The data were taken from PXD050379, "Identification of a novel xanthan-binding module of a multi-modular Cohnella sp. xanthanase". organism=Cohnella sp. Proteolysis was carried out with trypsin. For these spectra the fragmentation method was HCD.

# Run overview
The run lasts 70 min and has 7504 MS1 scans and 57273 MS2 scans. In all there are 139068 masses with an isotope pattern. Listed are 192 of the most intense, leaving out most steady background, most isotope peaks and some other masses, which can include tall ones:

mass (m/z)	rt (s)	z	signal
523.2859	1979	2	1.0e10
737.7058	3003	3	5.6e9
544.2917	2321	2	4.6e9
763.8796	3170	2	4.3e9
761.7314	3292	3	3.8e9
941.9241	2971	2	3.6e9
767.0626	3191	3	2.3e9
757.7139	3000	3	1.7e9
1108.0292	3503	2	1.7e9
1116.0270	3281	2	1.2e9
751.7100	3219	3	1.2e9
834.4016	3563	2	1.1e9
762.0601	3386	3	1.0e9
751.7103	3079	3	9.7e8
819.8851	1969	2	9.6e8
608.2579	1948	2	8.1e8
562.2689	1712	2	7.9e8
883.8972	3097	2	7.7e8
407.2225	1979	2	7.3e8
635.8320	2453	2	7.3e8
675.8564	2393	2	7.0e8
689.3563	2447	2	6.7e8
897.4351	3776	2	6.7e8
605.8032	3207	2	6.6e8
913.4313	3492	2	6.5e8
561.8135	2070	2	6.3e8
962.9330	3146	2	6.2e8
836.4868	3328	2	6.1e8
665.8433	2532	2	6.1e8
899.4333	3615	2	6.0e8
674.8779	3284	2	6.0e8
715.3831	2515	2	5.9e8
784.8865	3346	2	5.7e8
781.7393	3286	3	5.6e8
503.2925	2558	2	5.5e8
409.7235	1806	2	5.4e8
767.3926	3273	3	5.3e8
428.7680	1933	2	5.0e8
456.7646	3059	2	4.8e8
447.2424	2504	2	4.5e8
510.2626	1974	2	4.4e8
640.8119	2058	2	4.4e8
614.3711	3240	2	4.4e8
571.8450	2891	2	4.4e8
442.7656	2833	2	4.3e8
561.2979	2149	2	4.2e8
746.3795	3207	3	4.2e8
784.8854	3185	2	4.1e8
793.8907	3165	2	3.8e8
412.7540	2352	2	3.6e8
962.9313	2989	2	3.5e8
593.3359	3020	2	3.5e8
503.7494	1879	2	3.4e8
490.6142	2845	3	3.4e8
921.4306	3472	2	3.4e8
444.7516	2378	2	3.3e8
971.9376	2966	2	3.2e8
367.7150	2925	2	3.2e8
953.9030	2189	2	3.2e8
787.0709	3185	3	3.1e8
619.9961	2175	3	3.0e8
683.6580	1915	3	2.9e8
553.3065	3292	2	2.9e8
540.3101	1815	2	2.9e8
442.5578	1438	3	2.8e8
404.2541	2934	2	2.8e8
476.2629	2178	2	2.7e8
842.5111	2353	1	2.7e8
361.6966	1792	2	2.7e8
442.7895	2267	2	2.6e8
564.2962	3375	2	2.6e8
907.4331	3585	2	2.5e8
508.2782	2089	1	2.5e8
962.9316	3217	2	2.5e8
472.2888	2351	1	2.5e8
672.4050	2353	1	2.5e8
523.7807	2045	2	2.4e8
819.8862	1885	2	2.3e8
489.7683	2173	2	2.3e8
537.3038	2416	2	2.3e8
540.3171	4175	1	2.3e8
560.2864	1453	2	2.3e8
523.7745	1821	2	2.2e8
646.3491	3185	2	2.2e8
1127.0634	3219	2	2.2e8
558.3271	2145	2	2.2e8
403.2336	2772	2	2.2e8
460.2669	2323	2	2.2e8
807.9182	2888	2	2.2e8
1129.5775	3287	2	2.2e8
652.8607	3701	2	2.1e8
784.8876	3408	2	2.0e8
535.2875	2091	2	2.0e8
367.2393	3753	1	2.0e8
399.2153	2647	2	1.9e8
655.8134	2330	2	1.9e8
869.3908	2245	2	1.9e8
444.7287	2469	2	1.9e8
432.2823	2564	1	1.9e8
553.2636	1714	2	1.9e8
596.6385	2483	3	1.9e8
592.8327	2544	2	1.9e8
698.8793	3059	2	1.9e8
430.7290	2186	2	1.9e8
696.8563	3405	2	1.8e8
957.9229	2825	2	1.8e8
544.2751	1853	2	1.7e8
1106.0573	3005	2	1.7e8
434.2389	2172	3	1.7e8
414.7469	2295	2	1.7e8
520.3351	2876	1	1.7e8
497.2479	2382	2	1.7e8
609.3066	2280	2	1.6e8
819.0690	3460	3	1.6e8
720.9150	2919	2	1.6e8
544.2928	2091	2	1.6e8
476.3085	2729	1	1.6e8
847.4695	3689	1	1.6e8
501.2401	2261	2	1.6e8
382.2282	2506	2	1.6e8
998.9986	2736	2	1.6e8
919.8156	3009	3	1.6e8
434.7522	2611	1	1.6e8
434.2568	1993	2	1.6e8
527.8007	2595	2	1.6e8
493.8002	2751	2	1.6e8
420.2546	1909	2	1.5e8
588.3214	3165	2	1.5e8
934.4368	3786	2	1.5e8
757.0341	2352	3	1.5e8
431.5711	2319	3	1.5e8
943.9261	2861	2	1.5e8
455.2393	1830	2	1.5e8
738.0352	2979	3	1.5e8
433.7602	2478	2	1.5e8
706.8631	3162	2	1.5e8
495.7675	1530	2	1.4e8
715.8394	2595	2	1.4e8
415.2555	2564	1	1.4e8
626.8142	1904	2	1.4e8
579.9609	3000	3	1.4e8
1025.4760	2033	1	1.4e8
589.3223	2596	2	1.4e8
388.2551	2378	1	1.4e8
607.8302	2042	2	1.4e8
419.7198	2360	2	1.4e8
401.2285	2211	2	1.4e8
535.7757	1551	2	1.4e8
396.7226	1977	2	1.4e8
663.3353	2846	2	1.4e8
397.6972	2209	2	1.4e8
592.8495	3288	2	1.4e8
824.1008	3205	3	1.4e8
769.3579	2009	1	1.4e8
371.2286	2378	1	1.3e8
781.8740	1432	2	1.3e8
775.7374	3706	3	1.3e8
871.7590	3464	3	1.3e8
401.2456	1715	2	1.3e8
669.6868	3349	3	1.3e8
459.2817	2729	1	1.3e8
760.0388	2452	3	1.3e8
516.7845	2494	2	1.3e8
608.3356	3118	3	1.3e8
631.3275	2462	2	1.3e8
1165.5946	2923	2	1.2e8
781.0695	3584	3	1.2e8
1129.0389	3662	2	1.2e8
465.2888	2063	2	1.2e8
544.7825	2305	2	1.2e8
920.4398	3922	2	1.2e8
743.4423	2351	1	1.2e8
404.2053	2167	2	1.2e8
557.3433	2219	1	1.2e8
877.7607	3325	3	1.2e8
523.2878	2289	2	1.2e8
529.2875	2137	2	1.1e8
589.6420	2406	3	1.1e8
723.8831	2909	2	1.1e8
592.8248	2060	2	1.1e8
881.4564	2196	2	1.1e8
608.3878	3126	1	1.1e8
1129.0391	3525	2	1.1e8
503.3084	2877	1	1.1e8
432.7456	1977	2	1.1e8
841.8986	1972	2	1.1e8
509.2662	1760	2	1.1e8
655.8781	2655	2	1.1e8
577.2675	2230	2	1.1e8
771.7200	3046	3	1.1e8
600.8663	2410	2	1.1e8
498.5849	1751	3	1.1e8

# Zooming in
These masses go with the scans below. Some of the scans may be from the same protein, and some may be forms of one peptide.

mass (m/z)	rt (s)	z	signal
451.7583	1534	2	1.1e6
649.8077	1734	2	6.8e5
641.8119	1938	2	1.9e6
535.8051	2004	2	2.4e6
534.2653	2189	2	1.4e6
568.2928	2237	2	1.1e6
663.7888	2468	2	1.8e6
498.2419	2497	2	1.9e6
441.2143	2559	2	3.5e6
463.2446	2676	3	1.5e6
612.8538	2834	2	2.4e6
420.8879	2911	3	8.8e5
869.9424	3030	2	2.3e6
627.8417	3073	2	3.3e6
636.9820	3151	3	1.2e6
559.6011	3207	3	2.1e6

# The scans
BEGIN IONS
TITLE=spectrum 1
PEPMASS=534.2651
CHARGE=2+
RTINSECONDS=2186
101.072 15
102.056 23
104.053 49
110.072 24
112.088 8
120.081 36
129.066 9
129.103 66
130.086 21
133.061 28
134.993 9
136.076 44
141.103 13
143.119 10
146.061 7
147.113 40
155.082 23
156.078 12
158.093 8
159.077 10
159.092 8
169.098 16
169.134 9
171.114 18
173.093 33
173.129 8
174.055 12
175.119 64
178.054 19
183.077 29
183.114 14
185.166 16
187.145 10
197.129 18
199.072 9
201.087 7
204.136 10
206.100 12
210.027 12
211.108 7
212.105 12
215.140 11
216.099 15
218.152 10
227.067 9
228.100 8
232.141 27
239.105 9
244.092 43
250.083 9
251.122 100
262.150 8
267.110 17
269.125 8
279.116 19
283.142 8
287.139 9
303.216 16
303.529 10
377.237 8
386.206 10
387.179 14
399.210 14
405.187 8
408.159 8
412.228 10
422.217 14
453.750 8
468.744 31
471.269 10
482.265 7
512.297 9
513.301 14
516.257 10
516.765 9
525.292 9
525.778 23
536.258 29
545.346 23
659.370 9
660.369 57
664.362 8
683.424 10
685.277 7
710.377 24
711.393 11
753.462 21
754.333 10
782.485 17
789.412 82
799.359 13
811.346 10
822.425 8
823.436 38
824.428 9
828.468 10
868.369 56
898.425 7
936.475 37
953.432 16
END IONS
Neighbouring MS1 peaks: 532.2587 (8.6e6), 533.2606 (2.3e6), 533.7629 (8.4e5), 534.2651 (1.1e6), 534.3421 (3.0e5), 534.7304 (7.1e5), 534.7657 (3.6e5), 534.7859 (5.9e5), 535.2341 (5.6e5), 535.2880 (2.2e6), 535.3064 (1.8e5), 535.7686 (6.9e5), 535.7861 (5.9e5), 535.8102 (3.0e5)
Peptide call: MFEDIEKR (prob. 99%)
From: SpoVR family protein (KB449_07050, A0ABT6TD19, Cohnella hashimotonis)
Peaks accounted for: {"imm(E)": 102.056, "imm(M)": 104.053, "imm(R-NH3)": 112.088, "imm(F)": 120.081, "y1-NH3": 158.093, "y1": 175.119, "a2": 251.122, "b2": 279.116, "y2": 303.216, "y6-H2O 2+": 386.206, "b3": 408.159, "y7 2+": 468.744, "y4": 545.346, "y5": 660.369, "y6": 789.412, "y7": 936.475}

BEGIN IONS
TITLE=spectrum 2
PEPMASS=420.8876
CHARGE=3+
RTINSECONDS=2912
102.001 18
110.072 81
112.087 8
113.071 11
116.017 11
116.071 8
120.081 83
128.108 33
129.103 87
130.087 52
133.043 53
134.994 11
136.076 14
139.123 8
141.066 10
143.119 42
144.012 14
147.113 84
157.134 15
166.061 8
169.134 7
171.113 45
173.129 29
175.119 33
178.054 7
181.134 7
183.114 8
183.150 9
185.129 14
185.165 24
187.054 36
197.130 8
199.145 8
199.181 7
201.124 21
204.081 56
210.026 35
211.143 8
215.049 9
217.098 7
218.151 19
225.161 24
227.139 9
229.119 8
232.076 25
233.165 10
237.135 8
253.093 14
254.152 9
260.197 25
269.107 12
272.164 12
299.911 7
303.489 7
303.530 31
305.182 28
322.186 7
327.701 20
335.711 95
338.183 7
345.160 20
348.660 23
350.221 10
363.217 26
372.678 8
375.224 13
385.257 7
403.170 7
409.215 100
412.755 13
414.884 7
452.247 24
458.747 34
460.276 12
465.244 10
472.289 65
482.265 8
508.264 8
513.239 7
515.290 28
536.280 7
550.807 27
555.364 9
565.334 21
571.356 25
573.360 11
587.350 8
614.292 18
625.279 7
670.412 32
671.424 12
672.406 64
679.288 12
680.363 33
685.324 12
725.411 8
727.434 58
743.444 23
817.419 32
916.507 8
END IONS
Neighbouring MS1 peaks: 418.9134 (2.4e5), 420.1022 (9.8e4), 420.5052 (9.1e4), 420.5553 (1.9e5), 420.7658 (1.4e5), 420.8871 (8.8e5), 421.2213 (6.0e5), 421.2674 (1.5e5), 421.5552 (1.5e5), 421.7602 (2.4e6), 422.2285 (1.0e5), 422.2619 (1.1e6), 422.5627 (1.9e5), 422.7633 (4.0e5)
Peptide call: C[Carbamidomethyl]ALVHDLFSAK (prob. 99%)
From: Ribose 5-phosphate isomerase B (rpiB, A0ABT6TTQ2, Cohnella hashimotonis)
Peaks accounted for: {"imm(H)": 110.072, "imm(F)": 120.081, "y1-H2O": 129.103, "y1-NH3": 130.087, "a1": 133.043, "y1": 147.113, "y2-NH3": 201.124, "a2": 204.081, "y2": 218.151, "b2": 232.076, "y3": 305.182, "b3": 345.160, "b6 2+": 348.660, "LVH internal": 350.221, "y7 2+": 409.215, "parent-H2O 3+": 414.884, "y4": 452.247, "y8 2+": 458.747, "LVHD internal": 465.244, "y9 2+": 515.290, "y10 2+": 550.807, "y5": 565.334, "y6": 680.363, "y7": 817.419}
Likely also present: VATVSLPR (2+), giving b2 171.113, y1 175.119, y3 385.257, y4 472.289, y5 571.356, y6 672.406, y7 743.444

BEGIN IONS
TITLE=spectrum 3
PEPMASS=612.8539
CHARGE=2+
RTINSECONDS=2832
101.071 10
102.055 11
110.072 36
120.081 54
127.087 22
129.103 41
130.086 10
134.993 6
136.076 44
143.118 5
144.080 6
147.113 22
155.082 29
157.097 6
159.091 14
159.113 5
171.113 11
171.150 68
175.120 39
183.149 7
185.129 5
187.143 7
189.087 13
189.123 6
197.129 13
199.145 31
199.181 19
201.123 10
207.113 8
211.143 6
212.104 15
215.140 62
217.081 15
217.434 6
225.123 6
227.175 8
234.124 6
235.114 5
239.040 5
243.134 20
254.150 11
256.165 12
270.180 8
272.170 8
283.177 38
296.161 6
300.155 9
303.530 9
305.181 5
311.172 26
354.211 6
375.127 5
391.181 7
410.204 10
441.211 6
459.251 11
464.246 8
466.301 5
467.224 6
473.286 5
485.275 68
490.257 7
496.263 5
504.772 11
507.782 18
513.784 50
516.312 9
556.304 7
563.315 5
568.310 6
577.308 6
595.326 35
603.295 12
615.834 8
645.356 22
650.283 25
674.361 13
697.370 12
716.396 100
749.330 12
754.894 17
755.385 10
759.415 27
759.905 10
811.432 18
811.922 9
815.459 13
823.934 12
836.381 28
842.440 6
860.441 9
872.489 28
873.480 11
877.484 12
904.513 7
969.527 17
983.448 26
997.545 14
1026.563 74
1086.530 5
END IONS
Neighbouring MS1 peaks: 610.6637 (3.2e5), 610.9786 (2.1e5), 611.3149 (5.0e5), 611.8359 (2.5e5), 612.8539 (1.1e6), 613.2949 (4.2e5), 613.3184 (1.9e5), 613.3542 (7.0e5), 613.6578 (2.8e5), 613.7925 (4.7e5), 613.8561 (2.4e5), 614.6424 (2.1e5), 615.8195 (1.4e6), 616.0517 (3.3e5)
Peptide call: VVGPGVAEEIVR (prob. 99%)
From: Ribose 5-phosphate isomerase B (rpiB, A0ABT6TTQ2, Cohnella hashimotonis)
Peaks accounted for: {"imm(E)": 102.055, "a2": 171.150, "y1": 175.120, "b2": 199.145, "GPG internal": 212.104, "VGP internal": 254.150, "b3": 256.165, "VAE internal": 300.155, "VGPG internal": 311.172, "y9 2+": 485.275, "y10-H2O 2+": 504.772, "y10 2+": 513.784, "y4": 516.312, "y11 2+": 563.315, "y5": 645.356, "y6": 716.396, "y7": 815.459, "y8": 872.489, "y9": 969.527, "y10": 1026.563}

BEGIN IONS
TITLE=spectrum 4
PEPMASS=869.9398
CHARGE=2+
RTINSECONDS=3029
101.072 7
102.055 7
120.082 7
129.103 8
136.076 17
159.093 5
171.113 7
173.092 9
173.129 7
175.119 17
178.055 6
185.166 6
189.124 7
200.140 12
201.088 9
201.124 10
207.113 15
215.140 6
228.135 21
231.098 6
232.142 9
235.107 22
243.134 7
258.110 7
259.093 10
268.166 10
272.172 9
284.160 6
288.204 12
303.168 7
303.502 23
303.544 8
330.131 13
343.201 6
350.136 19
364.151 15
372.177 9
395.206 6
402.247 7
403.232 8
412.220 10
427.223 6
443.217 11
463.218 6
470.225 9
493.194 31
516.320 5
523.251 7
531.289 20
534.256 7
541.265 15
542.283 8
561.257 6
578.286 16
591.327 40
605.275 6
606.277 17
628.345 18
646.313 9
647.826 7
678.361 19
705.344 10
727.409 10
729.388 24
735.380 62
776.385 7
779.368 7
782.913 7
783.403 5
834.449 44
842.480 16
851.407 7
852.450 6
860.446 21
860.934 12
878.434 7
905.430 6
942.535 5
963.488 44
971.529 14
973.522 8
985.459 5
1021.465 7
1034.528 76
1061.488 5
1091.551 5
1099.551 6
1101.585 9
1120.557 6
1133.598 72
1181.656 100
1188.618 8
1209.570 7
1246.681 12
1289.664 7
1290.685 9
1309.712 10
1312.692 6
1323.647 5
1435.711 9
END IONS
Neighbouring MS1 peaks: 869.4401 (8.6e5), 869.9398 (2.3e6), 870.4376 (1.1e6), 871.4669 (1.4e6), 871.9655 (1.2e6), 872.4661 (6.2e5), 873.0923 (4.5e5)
Peptide call: no confident match

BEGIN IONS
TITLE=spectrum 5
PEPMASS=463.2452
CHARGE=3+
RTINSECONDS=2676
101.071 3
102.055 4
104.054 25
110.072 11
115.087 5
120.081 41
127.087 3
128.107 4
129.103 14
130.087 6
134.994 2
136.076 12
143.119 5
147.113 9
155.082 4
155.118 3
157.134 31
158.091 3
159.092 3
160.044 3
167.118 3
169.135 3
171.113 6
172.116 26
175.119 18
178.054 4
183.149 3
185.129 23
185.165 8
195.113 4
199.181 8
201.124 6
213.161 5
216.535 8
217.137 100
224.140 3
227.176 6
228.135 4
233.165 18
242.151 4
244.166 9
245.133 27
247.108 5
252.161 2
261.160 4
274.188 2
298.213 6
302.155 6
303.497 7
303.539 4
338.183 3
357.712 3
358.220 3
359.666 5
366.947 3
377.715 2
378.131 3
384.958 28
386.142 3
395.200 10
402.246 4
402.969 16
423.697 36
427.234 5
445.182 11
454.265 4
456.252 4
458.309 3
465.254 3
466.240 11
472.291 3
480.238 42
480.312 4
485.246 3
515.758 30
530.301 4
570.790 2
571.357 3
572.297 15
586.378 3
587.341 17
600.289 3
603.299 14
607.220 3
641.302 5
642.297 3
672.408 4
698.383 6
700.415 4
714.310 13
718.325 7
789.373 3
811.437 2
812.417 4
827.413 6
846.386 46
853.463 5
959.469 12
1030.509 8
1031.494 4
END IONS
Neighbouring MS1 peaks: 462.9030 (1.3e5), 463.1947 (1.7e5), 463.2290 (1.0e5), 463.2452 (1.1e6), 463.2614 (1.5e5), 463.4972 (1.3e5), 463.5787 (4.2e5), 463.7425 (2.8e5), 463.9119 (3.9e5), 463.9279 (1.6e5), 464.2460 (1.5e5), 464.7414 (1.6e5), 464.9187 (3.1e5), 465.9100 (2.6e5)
Peptide call: MIIAIGADHAGYR (prob. 99%)
From: Ribose 5-phosphate isomerase B (rpiB, A0ABT6TTQ2, Cohnella hashimotonis)
Peaks accounted for: {"imm(M)": 104.054, "imm(H)": 110.072, "imm(Y)": 136.076, "IG-CO internal": 143.119, "IA-CO internal": 157.134, "y1-NH3": 158.091, "IG internal": 171.113, "y1": 175.119, "IA internal": 185.129, "II-CO internal": 199.181, "a2": 217.137, "II internal": 227.176, "AIG internal": 242.151, "b2": 245.133, "IIA internal": 298.213, "y5 2+": 302.155, "y2": 338.183, "b3": 358.220, "y6 2+": 359.666, "y3": 395.200, "y8 2+": 423.697, "y4": 466.240, "y9 2+": 480.238, "y10 2+": 515.758, "y11 2+": 572.297, "y5": 603.299, "y6": 718.325, "y7": 789.373, "y8": 846.386, "y9": 959.469, "y10": 1030.509}

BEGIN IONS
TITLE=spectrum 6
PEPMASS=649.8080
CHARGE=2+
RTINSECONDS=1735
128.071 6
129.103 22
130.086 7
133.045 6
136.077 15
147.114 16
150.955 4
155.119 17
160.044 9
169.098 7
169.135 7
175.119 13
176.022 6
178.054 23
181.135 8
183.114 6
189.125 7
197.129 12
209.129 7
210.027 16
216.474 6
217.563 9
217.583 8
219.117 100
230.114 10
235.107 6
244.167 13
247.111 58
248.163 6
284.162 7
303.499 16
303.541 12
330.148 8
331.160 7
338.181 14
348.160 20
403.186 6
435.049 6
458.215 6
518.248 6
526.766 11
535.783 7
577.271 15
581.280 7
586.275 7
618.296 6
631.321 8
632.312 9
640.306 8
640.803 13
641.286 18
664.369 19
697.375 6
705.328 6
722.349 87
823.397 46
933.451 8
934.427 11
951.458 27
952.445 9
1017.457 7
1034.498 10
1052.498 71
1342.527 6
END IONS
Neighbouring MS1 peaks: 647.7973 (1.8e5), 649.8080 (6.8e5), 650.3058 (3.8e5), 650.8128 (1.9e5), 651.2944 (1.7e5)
Peptide call: M[Oxidation]VTQTPTGEYR (prob. 99%)
From: L,D-transpeptidase (KB449_03195, A0ABT6TC85, Cohnella hashimotonis)
Peaks accounted for: {"imm(Y)": 136.077, "y1": 175.119, "b2-CH4SO": 183.114, "a2": 219.117, "TQ internal": 230.114, "b2": 247.111, "b3-CH4SO": 284.162, "b3-H2O": 330.148, "TQT internal": 331.160, "y2": 338.181, "b3": 348.160, "b4-H2O": 458.215, "y9-NH3 2+": 518.248, "b5": 577.271, "parent-H2O 2+": 640.803, "parent-NH3 2+": 641.286, "y6-NH3": 705.328, "y6": 722.349, "y7": 823.397, "y8-H2O": 933.451, "y8-NH3": 934.427, "y8": 951.458, "y9-H2O": 1034.498, "y9": 1052.498}

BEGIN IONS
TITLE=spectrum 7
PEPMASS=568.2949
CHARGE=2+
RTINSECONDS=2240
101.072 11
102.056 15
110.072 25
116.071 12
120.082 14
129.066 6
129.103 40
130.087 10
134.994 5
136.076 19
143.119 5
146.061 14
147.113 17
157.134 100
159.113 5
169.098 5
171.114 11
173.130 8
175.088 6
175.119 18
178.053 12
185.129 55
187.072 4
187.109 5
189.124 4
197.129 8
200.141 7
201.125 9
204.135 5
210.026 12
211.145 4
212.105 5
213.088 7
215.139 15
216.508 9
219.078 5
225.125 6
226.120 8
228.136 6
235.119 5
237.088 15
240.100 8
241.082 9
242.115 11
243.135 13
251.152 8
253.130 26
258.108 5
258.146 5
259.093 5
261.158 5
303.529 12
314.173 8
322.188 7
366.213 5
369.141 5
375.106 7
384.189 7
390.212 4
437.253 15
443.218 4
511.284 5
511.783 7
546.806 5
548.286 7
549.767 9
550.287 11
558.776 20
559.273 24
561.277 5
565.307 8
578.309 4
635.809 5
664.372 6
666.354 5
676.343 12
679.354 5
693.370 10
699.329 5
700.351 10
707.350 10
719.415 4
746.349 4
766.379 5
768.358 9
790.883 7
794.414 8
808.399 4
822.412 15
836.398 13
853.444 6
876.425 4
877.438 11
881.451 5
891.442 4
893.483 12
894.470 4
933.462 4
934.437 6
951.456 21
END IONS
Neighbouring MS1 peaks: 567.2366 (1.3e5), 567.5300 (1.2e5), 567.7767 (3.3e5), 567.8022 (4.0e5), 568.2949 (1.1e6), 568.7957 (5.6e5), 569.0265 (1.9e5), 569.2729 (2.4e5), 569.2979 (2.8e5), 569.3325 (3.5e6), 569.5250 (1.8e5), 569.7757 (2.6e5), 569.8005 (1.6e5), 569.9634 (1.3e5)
Peptide call: AIEEQQALHP (prob. 99%)
From: Ribose 5-phosphate isomerase B (rpiB, A0ABT6TTQ2, Cohnella hashimotonis)
Peaks accounted for: {"imm(Q)": 101.072, "imm(E)": 102.056, "imm(H)": 110.072, "y1": 116.071, "a2": 157.134, "b2": 185.129, "y2-H2O": 235.119, "y2": 253.130, "b3": 314.173, "ALH internal": 322.188, "y3": 366.213, "y4": 437.253, "b4": 443.218, "y5-NH3": 548.286, "y5": 565.307, "y6-NH3": 676.343, "y6": 693.370, "b6": 699.329, "y7": 822.412, "y8-NH3": 934.437, "y8": 951.456}

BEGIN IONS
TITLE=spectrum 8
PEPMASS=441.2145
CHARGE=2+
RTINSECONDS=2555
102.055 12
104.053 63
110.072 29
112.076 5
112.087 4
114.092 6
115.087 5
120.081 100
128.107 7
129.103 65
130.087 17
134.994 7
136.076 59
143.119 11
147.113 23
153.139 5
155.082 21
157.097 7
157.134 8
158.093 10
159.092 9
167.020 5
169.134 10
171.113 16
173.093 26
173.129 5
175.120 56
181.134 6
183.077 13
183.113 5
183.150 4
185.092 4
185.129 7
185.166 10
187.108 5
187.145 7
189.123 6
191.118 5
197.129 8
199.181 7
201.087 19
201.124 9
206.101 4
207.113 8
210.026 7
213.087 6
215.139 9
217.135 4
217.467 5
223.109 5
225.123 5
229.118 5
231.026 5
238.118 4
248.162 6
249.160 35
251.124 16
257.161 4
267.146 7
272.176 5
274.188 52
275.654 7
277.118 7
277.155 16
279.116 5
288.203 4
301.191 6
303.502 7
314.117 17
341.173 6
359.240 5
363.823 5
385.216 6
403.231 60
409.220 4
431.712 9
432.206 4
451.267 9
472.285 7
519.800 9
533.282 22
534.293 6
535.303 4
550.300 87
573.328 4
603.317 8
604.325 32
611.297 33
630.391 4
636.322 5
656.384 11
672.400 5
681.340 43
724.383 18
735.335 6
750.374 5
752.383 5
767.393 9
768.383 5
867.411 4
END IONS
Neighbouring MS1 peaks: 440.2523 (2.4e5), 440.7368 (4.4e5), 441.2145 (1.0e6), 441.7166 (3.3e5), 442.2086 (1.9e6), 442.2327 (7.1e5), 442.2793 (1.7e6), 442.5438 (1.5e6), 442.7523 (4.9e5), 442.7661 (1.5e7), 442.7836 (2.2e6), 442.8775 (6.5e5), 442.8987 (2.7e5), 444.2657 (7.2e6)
Peptide call: EAMFEVR (prob. 99%)
From: SpoVR family protein (KB449_07050, A0ABT6TD19, Cohnella hashimotonis)
Peaks accounted for: {"a1": 102.055, "imm(M)": 104.053, "imm(R-NH3)": 112.087, "imm(F)": 120.081, "y1-NH3": 158.093, "a2": 173.093, "y1": 175.120, "b2-H2O": 183.077, "b2": 201.087, "EV-CO internal": 201.124, "EV internal": 229.118, "MF-CO internal": 251.124, "y2-NH3": 257.161, "y2": 274.188, "y4 2+": 275.654, "FE internal": 277.118, "MF internal": 279.116, "b3-H2O": 314.117, "y5 2+": 341.173, "y3-H2O": 385.216, "y3": 403.231, "parent-H2O 2+": 432.206, "y4": 550.300, "y5": 681.340, "y6": 752.383}

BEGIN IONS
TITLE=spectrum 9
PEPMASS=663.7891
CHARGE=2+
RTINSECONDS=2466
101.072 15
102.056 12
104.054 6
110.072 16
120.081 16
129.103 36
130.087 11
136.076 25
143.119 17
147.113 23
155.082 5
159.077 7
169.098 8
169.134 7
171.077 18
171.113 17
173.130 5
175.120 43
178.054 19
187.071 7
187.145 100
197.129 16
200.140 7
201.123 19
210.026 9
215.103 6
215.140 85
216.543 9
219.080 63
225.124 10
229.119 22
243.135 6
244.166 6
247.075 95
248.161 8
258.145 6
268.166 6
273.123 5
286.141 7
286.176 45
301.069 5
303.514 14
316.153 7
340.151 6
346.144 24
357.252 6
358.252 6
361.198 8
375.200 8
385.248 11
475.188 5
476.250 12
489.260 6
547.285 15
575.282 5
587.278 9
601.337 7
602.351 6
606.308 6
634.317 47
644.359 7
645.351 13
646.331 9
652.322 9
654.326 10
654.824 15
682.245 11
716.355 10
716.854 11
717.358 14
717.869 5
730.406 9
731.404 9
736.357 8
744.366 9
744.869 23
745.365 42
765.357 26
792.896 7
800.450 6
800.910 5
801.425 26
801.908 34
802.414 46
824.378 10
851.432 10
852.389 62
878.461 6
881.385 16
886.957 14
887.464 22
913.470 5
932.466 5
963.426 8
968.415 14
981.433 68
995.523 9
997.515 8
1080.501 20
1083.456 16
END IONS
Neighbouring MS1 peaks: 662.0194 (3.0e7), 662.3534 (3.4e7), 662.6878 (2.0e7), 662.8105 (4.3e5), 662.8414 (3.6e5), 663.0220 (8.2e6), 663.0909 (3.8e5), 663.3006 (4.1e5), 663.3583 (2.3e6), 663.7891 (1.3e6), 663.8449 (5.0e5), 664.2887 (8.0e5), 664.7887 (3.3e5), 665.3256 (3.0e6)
Peptide call: DMVESMSATAER (prob. 99%)
From: SpoVR family protein (KB449_07050, A0ABT6TD19, Cohnella hashimotonis)
Peaks accounted for: {"imm(E)": 102.056, "imm(M)": 104.054, "y1": 175.120, "a2": 219.080, "b2": 247.075, "VES internal": 316.153, "b3": 346.144, "y3": 375.200, "b4": 475.188, "y4": 476.250, "y5": 547.285, "y6": 634.317, "y7": 765.357, "y8": 852.389, "y9-H2O": 963.426, "y9": 981.433, "y10": 1080.501}

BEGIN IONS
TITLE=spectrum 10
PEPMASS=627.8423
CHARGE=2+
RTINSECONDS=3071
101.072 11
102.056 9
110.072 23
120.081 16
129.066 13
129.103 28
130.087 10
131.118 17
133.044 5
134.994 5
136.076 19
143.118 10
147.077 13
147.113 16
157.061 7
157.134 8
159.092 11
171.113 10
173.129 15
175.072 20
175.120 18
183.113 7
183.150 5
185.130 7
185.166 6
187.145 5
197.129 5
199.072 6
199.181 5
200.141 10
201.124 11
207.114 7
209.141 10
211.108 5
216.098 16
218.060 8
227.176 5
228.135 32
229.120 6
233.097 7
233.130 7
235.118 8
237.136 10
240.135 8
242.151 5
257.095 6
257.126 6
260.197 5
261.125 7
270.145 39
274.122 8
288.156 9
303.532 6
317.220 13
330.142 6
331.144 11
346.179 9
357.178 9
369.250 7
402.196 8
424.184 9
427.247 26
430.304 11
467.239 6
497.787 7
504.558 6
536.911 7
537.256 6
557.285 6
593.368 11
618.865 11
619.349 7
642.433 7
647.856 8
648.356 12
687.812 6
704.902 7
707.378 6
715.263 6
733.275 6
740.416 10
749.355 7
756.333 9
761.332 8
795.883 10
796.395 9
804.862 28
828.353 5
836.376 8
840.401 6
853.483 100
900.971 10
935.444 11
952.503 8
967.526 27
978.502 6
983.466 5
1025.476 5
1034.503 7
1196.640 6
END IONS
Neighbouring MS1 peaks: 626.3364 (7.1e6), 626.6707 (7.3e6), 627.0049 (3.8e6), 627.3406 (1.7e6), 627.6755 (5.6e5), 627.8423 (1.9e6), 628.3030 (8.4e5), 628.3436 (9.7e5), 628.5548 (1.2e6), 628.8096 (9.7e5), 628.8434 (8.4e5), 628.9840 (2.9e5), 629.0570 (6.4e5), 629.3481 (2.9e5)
Peptide call: SSLNPYYLGLK (prob. 99%)
From: SpoVR family protein (KB449_07050, A0ABT6TD19, Cohnella hashimotonis)
Peaks accounted for: {"y1-H2O": 129.103, "y1-NH3": 130.087, "imm(Y)": 136.076, "a2": 147.077, "y1": 147.113, "b2-H2O": 157.061, "b2": 175.072, "y2": 260.197, "b3-H2O": 270.145, "b3": 288.156, "y3": 317.220, "b4": 402.196, "PYY internal": 424.184, "y7 2+": 427.247, "y4": 430.304, "y5": 593.368, "PYYLGL internal": 707.378, "y7": 853.483, "y8": 967.526}

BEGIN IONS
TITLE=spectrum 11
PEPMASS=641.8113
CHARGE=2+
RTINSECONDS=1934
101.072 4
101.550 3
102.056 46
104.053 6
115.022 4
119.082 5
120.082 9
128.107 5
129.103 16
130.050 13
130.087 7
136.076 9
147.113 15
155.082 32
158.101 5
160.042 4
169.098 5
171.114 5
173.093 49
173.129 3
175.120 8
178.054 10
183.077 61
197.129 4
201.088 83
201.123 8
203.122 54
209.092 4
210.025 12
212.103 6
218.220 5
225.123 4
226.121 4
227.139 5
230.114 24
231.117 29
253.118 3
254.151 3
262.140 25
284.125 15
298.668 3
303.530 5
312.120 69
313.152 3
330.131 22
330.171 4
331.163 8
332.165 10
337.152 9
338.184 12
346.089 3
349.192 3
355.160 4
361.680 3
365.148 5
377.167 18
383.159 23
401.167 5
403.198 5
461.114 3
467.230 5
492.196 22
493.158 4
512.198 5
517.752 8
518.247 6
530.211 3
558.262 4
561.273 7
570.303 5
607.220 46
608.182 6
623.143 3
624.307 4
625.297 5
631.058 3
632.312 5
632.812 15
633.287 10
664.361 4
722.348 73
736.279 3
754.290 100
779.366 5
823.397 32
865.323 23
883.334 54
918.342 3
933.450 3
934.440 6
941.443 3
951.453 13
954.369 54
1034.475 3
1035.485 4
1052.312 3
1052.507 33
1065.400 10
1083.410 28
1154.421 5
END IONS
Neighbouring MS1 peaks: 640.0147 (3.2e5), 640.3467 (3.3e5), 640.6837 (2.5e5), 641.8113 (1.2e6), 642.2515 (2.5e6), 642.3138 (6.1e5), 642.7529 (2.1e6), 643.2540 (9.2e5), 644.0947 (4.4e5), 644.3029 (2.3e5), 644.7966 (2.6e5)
Relative to scan 6, this peptide measures about 15.99 Da lighter. The peaks in common include scan 6's y1, y2, y6, y7, y8 and y9. Moved by the same mass: scan 6's b2 to 231.117, b3 to 332.165, b5 to 561.273.
Peptide call: MVTQTPTGEYR (prob. 99%)
From: L,D-transpeptidase (KB449_03195, A0ABT6TC85, Cohnella hashimotonis)
Peaks accounted for: {"imm(Q)": 101.072, "imm(E)": 102.056, "imm(M)": 104.053, "imm(Y)": 136.076, "y1": 175.120, "a2": 203.122, "b2": 231.117, "y5 2+": 313.152, "TQT internal": 331.163, "b3": 332.165, "y2": 338.184, "y6 2+": 361.680, "y7-H2O 2+": 403.198, "y3": 467.230, "y9-H2O 2+": 517.752, "y9-NH3 2+": 518.247, "b5": 561.273, "y5": 625.297, "parent-H2O 2+": 632.812, "y6": 722.348, "y7": 823.397, "y8-H2O": 933.450, "y8-NH3": 934.440, "y8": 951.453, "y9-NH3": 1035.485, "y9": 1052.507}

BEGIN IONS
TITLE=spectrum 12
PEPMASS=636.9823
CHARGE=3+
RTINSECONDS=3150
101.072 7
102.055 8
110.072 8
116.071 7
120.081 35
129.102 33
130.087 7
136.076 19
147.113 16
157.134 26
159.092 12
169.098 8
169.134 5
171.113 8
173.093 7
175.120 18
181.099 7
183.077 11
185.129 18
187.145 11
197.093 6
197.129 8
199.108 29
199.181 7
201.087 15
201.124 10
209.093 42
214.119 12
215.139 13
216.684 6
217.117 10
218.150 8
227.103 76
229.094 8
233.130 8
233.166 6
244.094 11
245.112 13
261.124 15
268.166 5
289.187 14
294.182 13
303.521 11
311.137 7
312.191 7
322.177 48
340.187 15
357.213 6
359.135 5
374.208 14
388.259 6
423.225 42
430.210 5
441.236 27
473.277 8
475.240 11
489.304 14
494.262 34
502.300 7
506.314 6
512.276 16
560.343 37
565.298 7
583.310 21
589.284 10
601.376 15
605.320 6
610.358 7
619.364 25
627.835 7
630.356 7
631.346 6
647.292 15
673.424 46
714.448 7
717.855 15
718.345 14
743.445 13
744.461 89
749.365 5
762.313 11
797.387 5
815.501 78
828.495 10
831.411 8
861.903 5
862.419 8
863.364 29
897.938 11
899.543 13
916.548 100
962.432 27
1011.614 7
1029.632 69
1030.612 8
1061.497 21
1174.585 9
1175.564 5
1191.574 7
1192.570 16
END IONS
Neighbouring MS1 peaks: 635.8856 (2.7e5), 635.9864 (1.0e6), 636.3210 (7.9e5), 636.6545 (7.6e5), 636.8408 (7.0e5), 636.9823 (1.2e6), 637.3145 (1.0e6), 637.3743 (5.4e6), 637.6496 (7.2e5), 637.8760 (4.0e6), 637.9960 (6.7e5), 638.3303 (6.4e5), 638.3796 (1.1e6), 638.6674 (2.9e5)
Peptide call: VNGGFPYLVVTDGDYHR (prob. 90%)
From: SpoVR family protein (KB449_07050, A0ABT6TD19, Cohnella hashimotonis)
Peaks accounted for: {"imm(H)": 110.072, "imm(F)": 120.081, "imm(Y)": 136.076, "y1": 175.120, "b2-NH3": 197.093, "b2": 214.119, "b4-NH3": 311.137, "y3": 475.240, "y5": 647.292, "y12 2+": 717.855, "y6": 762.313, "b8-NH3": 831.411, "y7": 863.364, "y8": 962.432, "y9": 1061.497, "y10": 1174.585}

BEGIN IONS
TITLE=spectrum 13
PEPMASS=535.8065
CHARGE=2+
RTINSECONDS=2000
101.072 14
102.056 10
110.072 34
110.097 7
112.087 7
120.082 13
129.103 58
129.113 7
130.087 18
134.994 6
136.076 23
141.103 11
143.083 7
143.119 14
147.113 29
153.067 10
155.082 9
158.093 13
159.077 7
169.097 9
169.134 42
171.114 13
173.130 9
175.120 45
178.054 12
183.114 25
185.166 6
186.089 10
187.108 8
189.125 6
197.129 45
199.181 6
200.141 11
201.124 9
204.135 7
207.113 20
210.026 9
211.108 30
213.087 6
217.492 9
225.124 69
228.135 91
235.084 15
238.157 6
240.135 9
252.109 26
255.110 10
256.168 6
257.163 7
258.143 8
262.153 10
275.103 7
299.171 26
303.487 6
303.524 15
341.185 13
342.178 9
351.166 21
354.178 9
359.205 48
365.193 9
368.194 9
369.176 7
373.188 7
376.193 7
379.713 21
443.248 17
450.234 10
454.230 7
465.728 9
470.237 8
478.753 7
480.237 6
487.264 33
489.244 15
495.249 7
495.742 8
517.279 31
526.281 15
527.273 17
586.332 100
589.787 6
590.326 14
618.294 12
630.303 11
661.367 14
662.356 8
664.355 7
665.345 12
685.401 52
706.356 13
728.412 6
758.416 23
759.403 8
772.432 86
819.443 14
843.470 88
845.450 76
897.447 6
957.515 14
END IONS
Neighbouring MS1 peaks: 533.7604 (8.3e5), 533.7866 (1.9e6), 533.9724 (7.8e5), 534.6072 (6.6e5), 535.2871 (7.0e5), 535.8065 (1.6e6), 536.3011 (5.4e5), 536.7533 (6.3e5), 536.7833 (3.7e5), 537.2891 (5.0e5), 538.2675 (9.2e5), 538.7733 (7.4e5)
Peptide call: LNASVVQPSR (prob. 99%)
From: SpoVR family protein (KB449_07050, A0ABT6TD19, Cohnella hashimotonis)
Peaks accounted for: {"imm(Q)": 101.072, "imm(R-NH3)": 112.087, "imm(R)": 129.113, "y1-NH3": 158.093, "y1": 175.120, "a2": 200.141, "b2-NH3": 211.108, "b2": 228.135, "y2": 262.153, "b3": 299.171, "y3-NH3": 342.178, "y3": 359.205, "b4-H2O": 368.194, "b4-NH3": 369.176, "y4-NH3": 470.237, "y4": 487.264, "y5": 586.332, "y6": 685.401, "y7": 772.432, "y8": 843.470, "y9": 957.515}

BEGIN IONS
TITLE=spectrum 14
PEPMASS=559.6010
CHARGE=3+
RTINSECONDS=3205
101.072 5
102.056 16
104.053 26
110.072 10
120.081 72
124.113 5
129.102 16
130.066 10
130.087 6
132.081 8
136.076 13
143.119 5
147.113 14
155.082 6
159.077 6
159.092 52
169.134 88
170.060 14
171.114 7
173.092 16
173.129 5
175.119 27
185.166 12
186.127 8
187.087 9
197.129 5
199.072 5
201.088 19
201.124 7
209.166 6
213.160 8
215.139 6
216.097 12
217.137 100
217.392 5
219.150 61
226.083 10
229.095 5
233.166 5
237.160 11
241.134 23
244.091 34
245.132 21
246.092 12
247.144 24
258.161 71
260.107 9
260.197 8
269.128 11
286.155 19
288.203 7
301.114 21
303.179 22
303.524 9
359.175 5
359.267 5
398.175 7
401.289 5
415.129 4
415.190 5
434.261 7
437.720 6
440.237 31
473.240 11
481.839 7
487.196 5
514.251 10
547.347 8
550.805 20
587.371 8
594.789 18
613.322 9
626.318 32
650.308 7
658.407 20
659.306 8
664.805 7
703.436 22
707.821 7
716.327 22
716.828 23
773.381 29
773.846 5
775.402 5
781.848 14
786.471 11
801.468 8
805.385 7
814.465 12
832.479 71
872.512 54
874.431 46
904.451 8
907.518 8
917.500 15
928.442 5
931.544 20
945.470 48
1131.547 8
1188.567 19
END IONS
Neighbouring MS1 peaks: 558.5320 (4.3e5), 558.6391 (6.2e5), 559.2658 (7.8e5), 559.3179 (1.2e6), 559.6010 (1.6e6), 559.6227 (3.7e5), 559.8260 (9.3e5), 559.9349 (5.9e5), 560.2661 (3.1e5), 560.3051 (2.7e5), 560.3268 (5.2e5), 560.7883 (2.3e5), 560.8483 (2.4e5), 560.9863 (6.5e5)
Peptide call: IMNEGWATFWHQR selected as M+1 (prob. 99%)
From: SpoVR family protein (KB449_07050, A0ABT6TD19, Cohnella hashimotonis)
Peaks accounted for: {"imm(Q)": 101.072, "imm(E)": 102.056, "imm(M)": 104.053, "imm(H)": 110.072, "imm(F)": 120.081, "imm(W)": 159.092, "y1": 175.119, "a2": 217.137, "b2": 245.132, "y2-NH3": 286.155, "NEG internal": 301.114, "y2": 303.179, "b3": 359.175, "y6 2+": 437.720, "y3": 440.237, "y7 2+": 473.240, "NEGW internal": 487.196, "y9 2+": 594.789, "y4": 626.318, "y10-H2O 2+": 650.308, "y10 2+": 659.306, "y11-NH3 2+": 707.821, "y11 2+": 716.327, "y11 2+ isotope": 716.828, "y5": 773.381, "y12 2+": 781.848, "y6": 874.431, "y7-NH3": 928.442, "y7": 945.470, "y8": 1131.547, "y9": 1188.567}

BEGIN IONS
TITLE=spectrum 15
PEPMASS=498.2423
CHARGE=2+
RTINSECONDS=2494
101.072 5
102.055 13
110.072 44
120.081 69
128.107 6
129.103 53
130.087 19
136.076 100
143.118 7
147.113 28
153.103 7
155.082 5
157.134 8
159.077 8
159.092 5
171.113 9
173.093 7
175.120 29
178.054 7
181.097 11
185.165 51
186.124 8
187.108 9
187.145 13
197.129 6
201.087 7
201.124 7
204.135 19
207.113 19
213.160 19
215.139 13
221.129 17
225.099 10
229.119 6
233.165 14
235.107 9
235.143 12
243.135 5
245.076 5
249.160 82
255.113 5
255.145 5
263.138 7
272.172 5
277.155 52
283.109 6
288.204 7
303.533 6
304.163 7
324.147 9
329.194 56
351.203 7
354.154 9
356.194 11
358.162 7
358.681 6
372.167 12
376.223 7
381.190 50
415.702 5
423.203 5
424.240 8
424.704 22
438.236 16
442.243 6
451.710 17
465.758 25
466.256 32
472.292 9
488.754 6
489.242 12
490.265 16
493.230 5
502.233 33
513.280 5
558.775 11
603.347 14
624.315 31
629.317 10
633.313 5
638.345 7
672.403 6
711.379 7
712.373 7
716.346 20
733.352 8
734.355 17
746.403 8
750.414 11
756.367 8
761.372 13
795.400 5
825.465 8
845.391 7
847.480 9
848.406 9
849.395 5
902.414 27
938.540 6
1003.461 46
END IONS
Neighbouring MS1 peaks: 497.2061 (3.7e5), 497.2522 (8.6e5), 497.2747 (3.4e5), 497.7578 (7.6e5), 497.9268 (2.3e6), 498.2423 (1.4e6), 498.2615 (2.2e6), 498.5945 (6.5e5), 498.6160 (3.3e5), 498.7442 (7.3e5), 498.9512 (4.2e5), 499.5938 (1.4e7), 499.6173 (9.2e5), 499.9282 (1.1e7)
Peptide call: FSHWSFGK (prob. 99%)
From: SpoVR family protein (KB449_07050, A0ABT6TD19, Cohnella hashimotonis)
Peaks accounted for: {"imm(H)": 110.072, "imm(F)": 120.081, "y1-H2O": 129.103, "y1-NH3": 130.087, "y1": 147.113, "imm(W)": 159.092, "y2-H2O": 186.124, "y2-NH3": 187.108, "y2": 204.135, "a2": 207.113, "b2": 235.107, "y3": 351.203, "b3-H2O": 354.154, "b3": 372.167, "y6 2+": 381.190, "y7-H2O 2+": 415.702, "y7 2+": 424.704, "y4": 438.236, "y5": 624.315, "y6": 761.372, "y7": 848.406}

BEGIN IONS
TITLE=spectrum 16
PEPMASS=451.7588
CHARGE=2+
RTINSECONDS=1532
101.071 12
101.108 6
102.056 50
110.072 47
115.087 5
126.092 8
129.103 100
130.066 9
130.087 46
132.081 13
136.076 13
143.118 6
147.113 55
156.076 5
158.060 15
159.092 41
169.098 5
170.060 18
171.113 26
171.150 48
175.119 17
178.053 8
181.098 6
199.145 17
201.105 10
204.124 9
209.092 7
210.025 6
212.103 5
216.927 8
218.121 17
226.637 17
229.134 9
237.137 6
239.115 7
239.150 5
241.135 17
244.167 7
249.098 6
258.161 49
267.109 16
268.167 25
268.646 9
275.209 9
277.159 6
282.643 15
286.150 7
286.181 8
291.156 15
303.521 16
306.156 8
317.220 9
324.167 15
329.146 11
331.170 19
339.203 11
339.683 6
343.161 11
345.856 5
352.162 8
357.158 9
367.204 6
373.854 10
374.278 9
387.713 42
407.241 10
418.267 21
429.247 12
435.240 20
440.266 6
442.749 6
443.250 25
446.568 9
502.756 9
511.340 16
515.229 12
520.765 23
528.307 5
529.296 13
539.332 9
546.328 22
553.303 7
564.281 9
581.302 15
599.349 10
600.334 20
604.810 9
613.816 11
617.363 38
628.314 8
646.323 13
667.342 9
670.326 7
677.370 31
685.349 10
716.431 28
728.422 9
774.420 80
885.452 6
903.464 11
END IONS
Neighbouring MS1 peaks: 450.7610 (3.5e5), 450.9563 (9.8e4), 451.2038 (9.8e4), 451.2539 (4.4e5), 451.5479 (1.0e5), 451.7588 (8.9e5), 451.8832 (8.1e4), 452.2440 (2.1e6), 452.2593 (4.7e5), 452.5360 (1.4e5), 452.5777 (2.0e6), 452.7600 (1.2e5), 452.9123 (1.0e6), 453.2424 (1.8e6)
Peptide call: WVQDVKK (prob. 85%) / none of these (prob. 15%)
From: Dihydrofolate reductase (DFP98_10870, A0A3D9KBS9, Cohnella phaseoli)
Peaks accounted for: {"imm(Q)": 101.071, "imm(K)": 101.108, "y1-H2O": 129.103, "y1-NH3": 130.087, "y1": 147.113, "imm(W)": 159.092, "a2": 258.161, "y2": 275.209, "VQD internal": 343.161, "y3": 374.278, "parent-NH3 2+": 443.250, "y5-H2O": 599.349, "y5-NH3": 600.334, "y5": 617.363, "b5": 628.314, "y6": 716.431}
Likely also present: KSVHEPMQTGIK (3+), giving y3 317.220, y4 418.267, y5 546.328, b5 581.302, y6 677.370, y7 774.420, y8 903.464

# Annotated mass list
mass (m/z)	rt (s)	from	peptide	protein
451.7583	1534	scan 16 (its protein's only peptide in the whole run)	WVQDVKK	Dihydrofolate reductase (A0A3D9KBS9) (rests on one peptide)
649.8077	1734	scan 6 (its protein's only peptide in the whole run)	M[Oxidation]VTQTPTGEYR	L,D-transpeptidase (A0ABT6TC85) (rests on one peptide)
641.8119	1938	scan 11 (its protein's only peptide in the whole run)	MVTQTPTGEYR	L,D-transpeptidase (A0ABT6TC85) (rests on one peptide)
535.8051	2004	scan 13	LNASVVQPSR	SpoVR family protein (A0ABT6TD19)
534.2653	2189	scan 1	MFEDIEKR	SpoVR family protein (A0ABT6TD19)
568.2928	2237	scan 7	AIEEQQALHP	rpiB
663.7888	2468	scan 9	DMVESMSATAER	SpoVR family protein (A0ABT6TD19)
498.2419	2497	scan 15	FSHWSFGK	SpoVR family protein (A0ABT6TD19)
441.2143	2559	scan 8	EAMFEVR	SpoVR family protein (A0ABT6TD19)
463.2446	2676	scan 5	MIIAIGADHAGYR	rpiB
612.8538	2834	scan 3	VVGPGVAEEIVR	rpiB
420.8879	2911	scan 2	C[Carbamidomethyl]ALVHDLFSAK	rpiB
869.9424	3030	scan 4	unassigned	-
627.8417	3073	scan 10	SSLNPYYLGLK	SpoVR family protein (A0ABT6TD19)
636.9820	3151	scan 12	VNGGFPYLVVTDGDYHR	SpoVR family protein (A0ABT6TD19)
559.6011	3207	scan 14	IMNEGWATFWHQR selected as M+1	SpoVR family protein (A0ABT6TD19)

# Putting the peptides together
- Scans 1, 8, 9, 10, 12, 13, 14 and 15: 8 peptides of SpoVR family protein (KB449_07050, A0ABT6TD19, Cohnella hashimotonis). These scans cover residues 53-60, 125-136, 270-282, 300-328, 332-338 and 390-406 of its 466 residues.
- Scans 2, 3, 5 and 7: 4 peptides of Ribose 5-phosphate isomerase B (rpiB, A0ABT6TTQ2, Cohnella hashimotonis). These scans cover residues 1-13, 83-93, 110-121 and 143-152 of its 152 residues.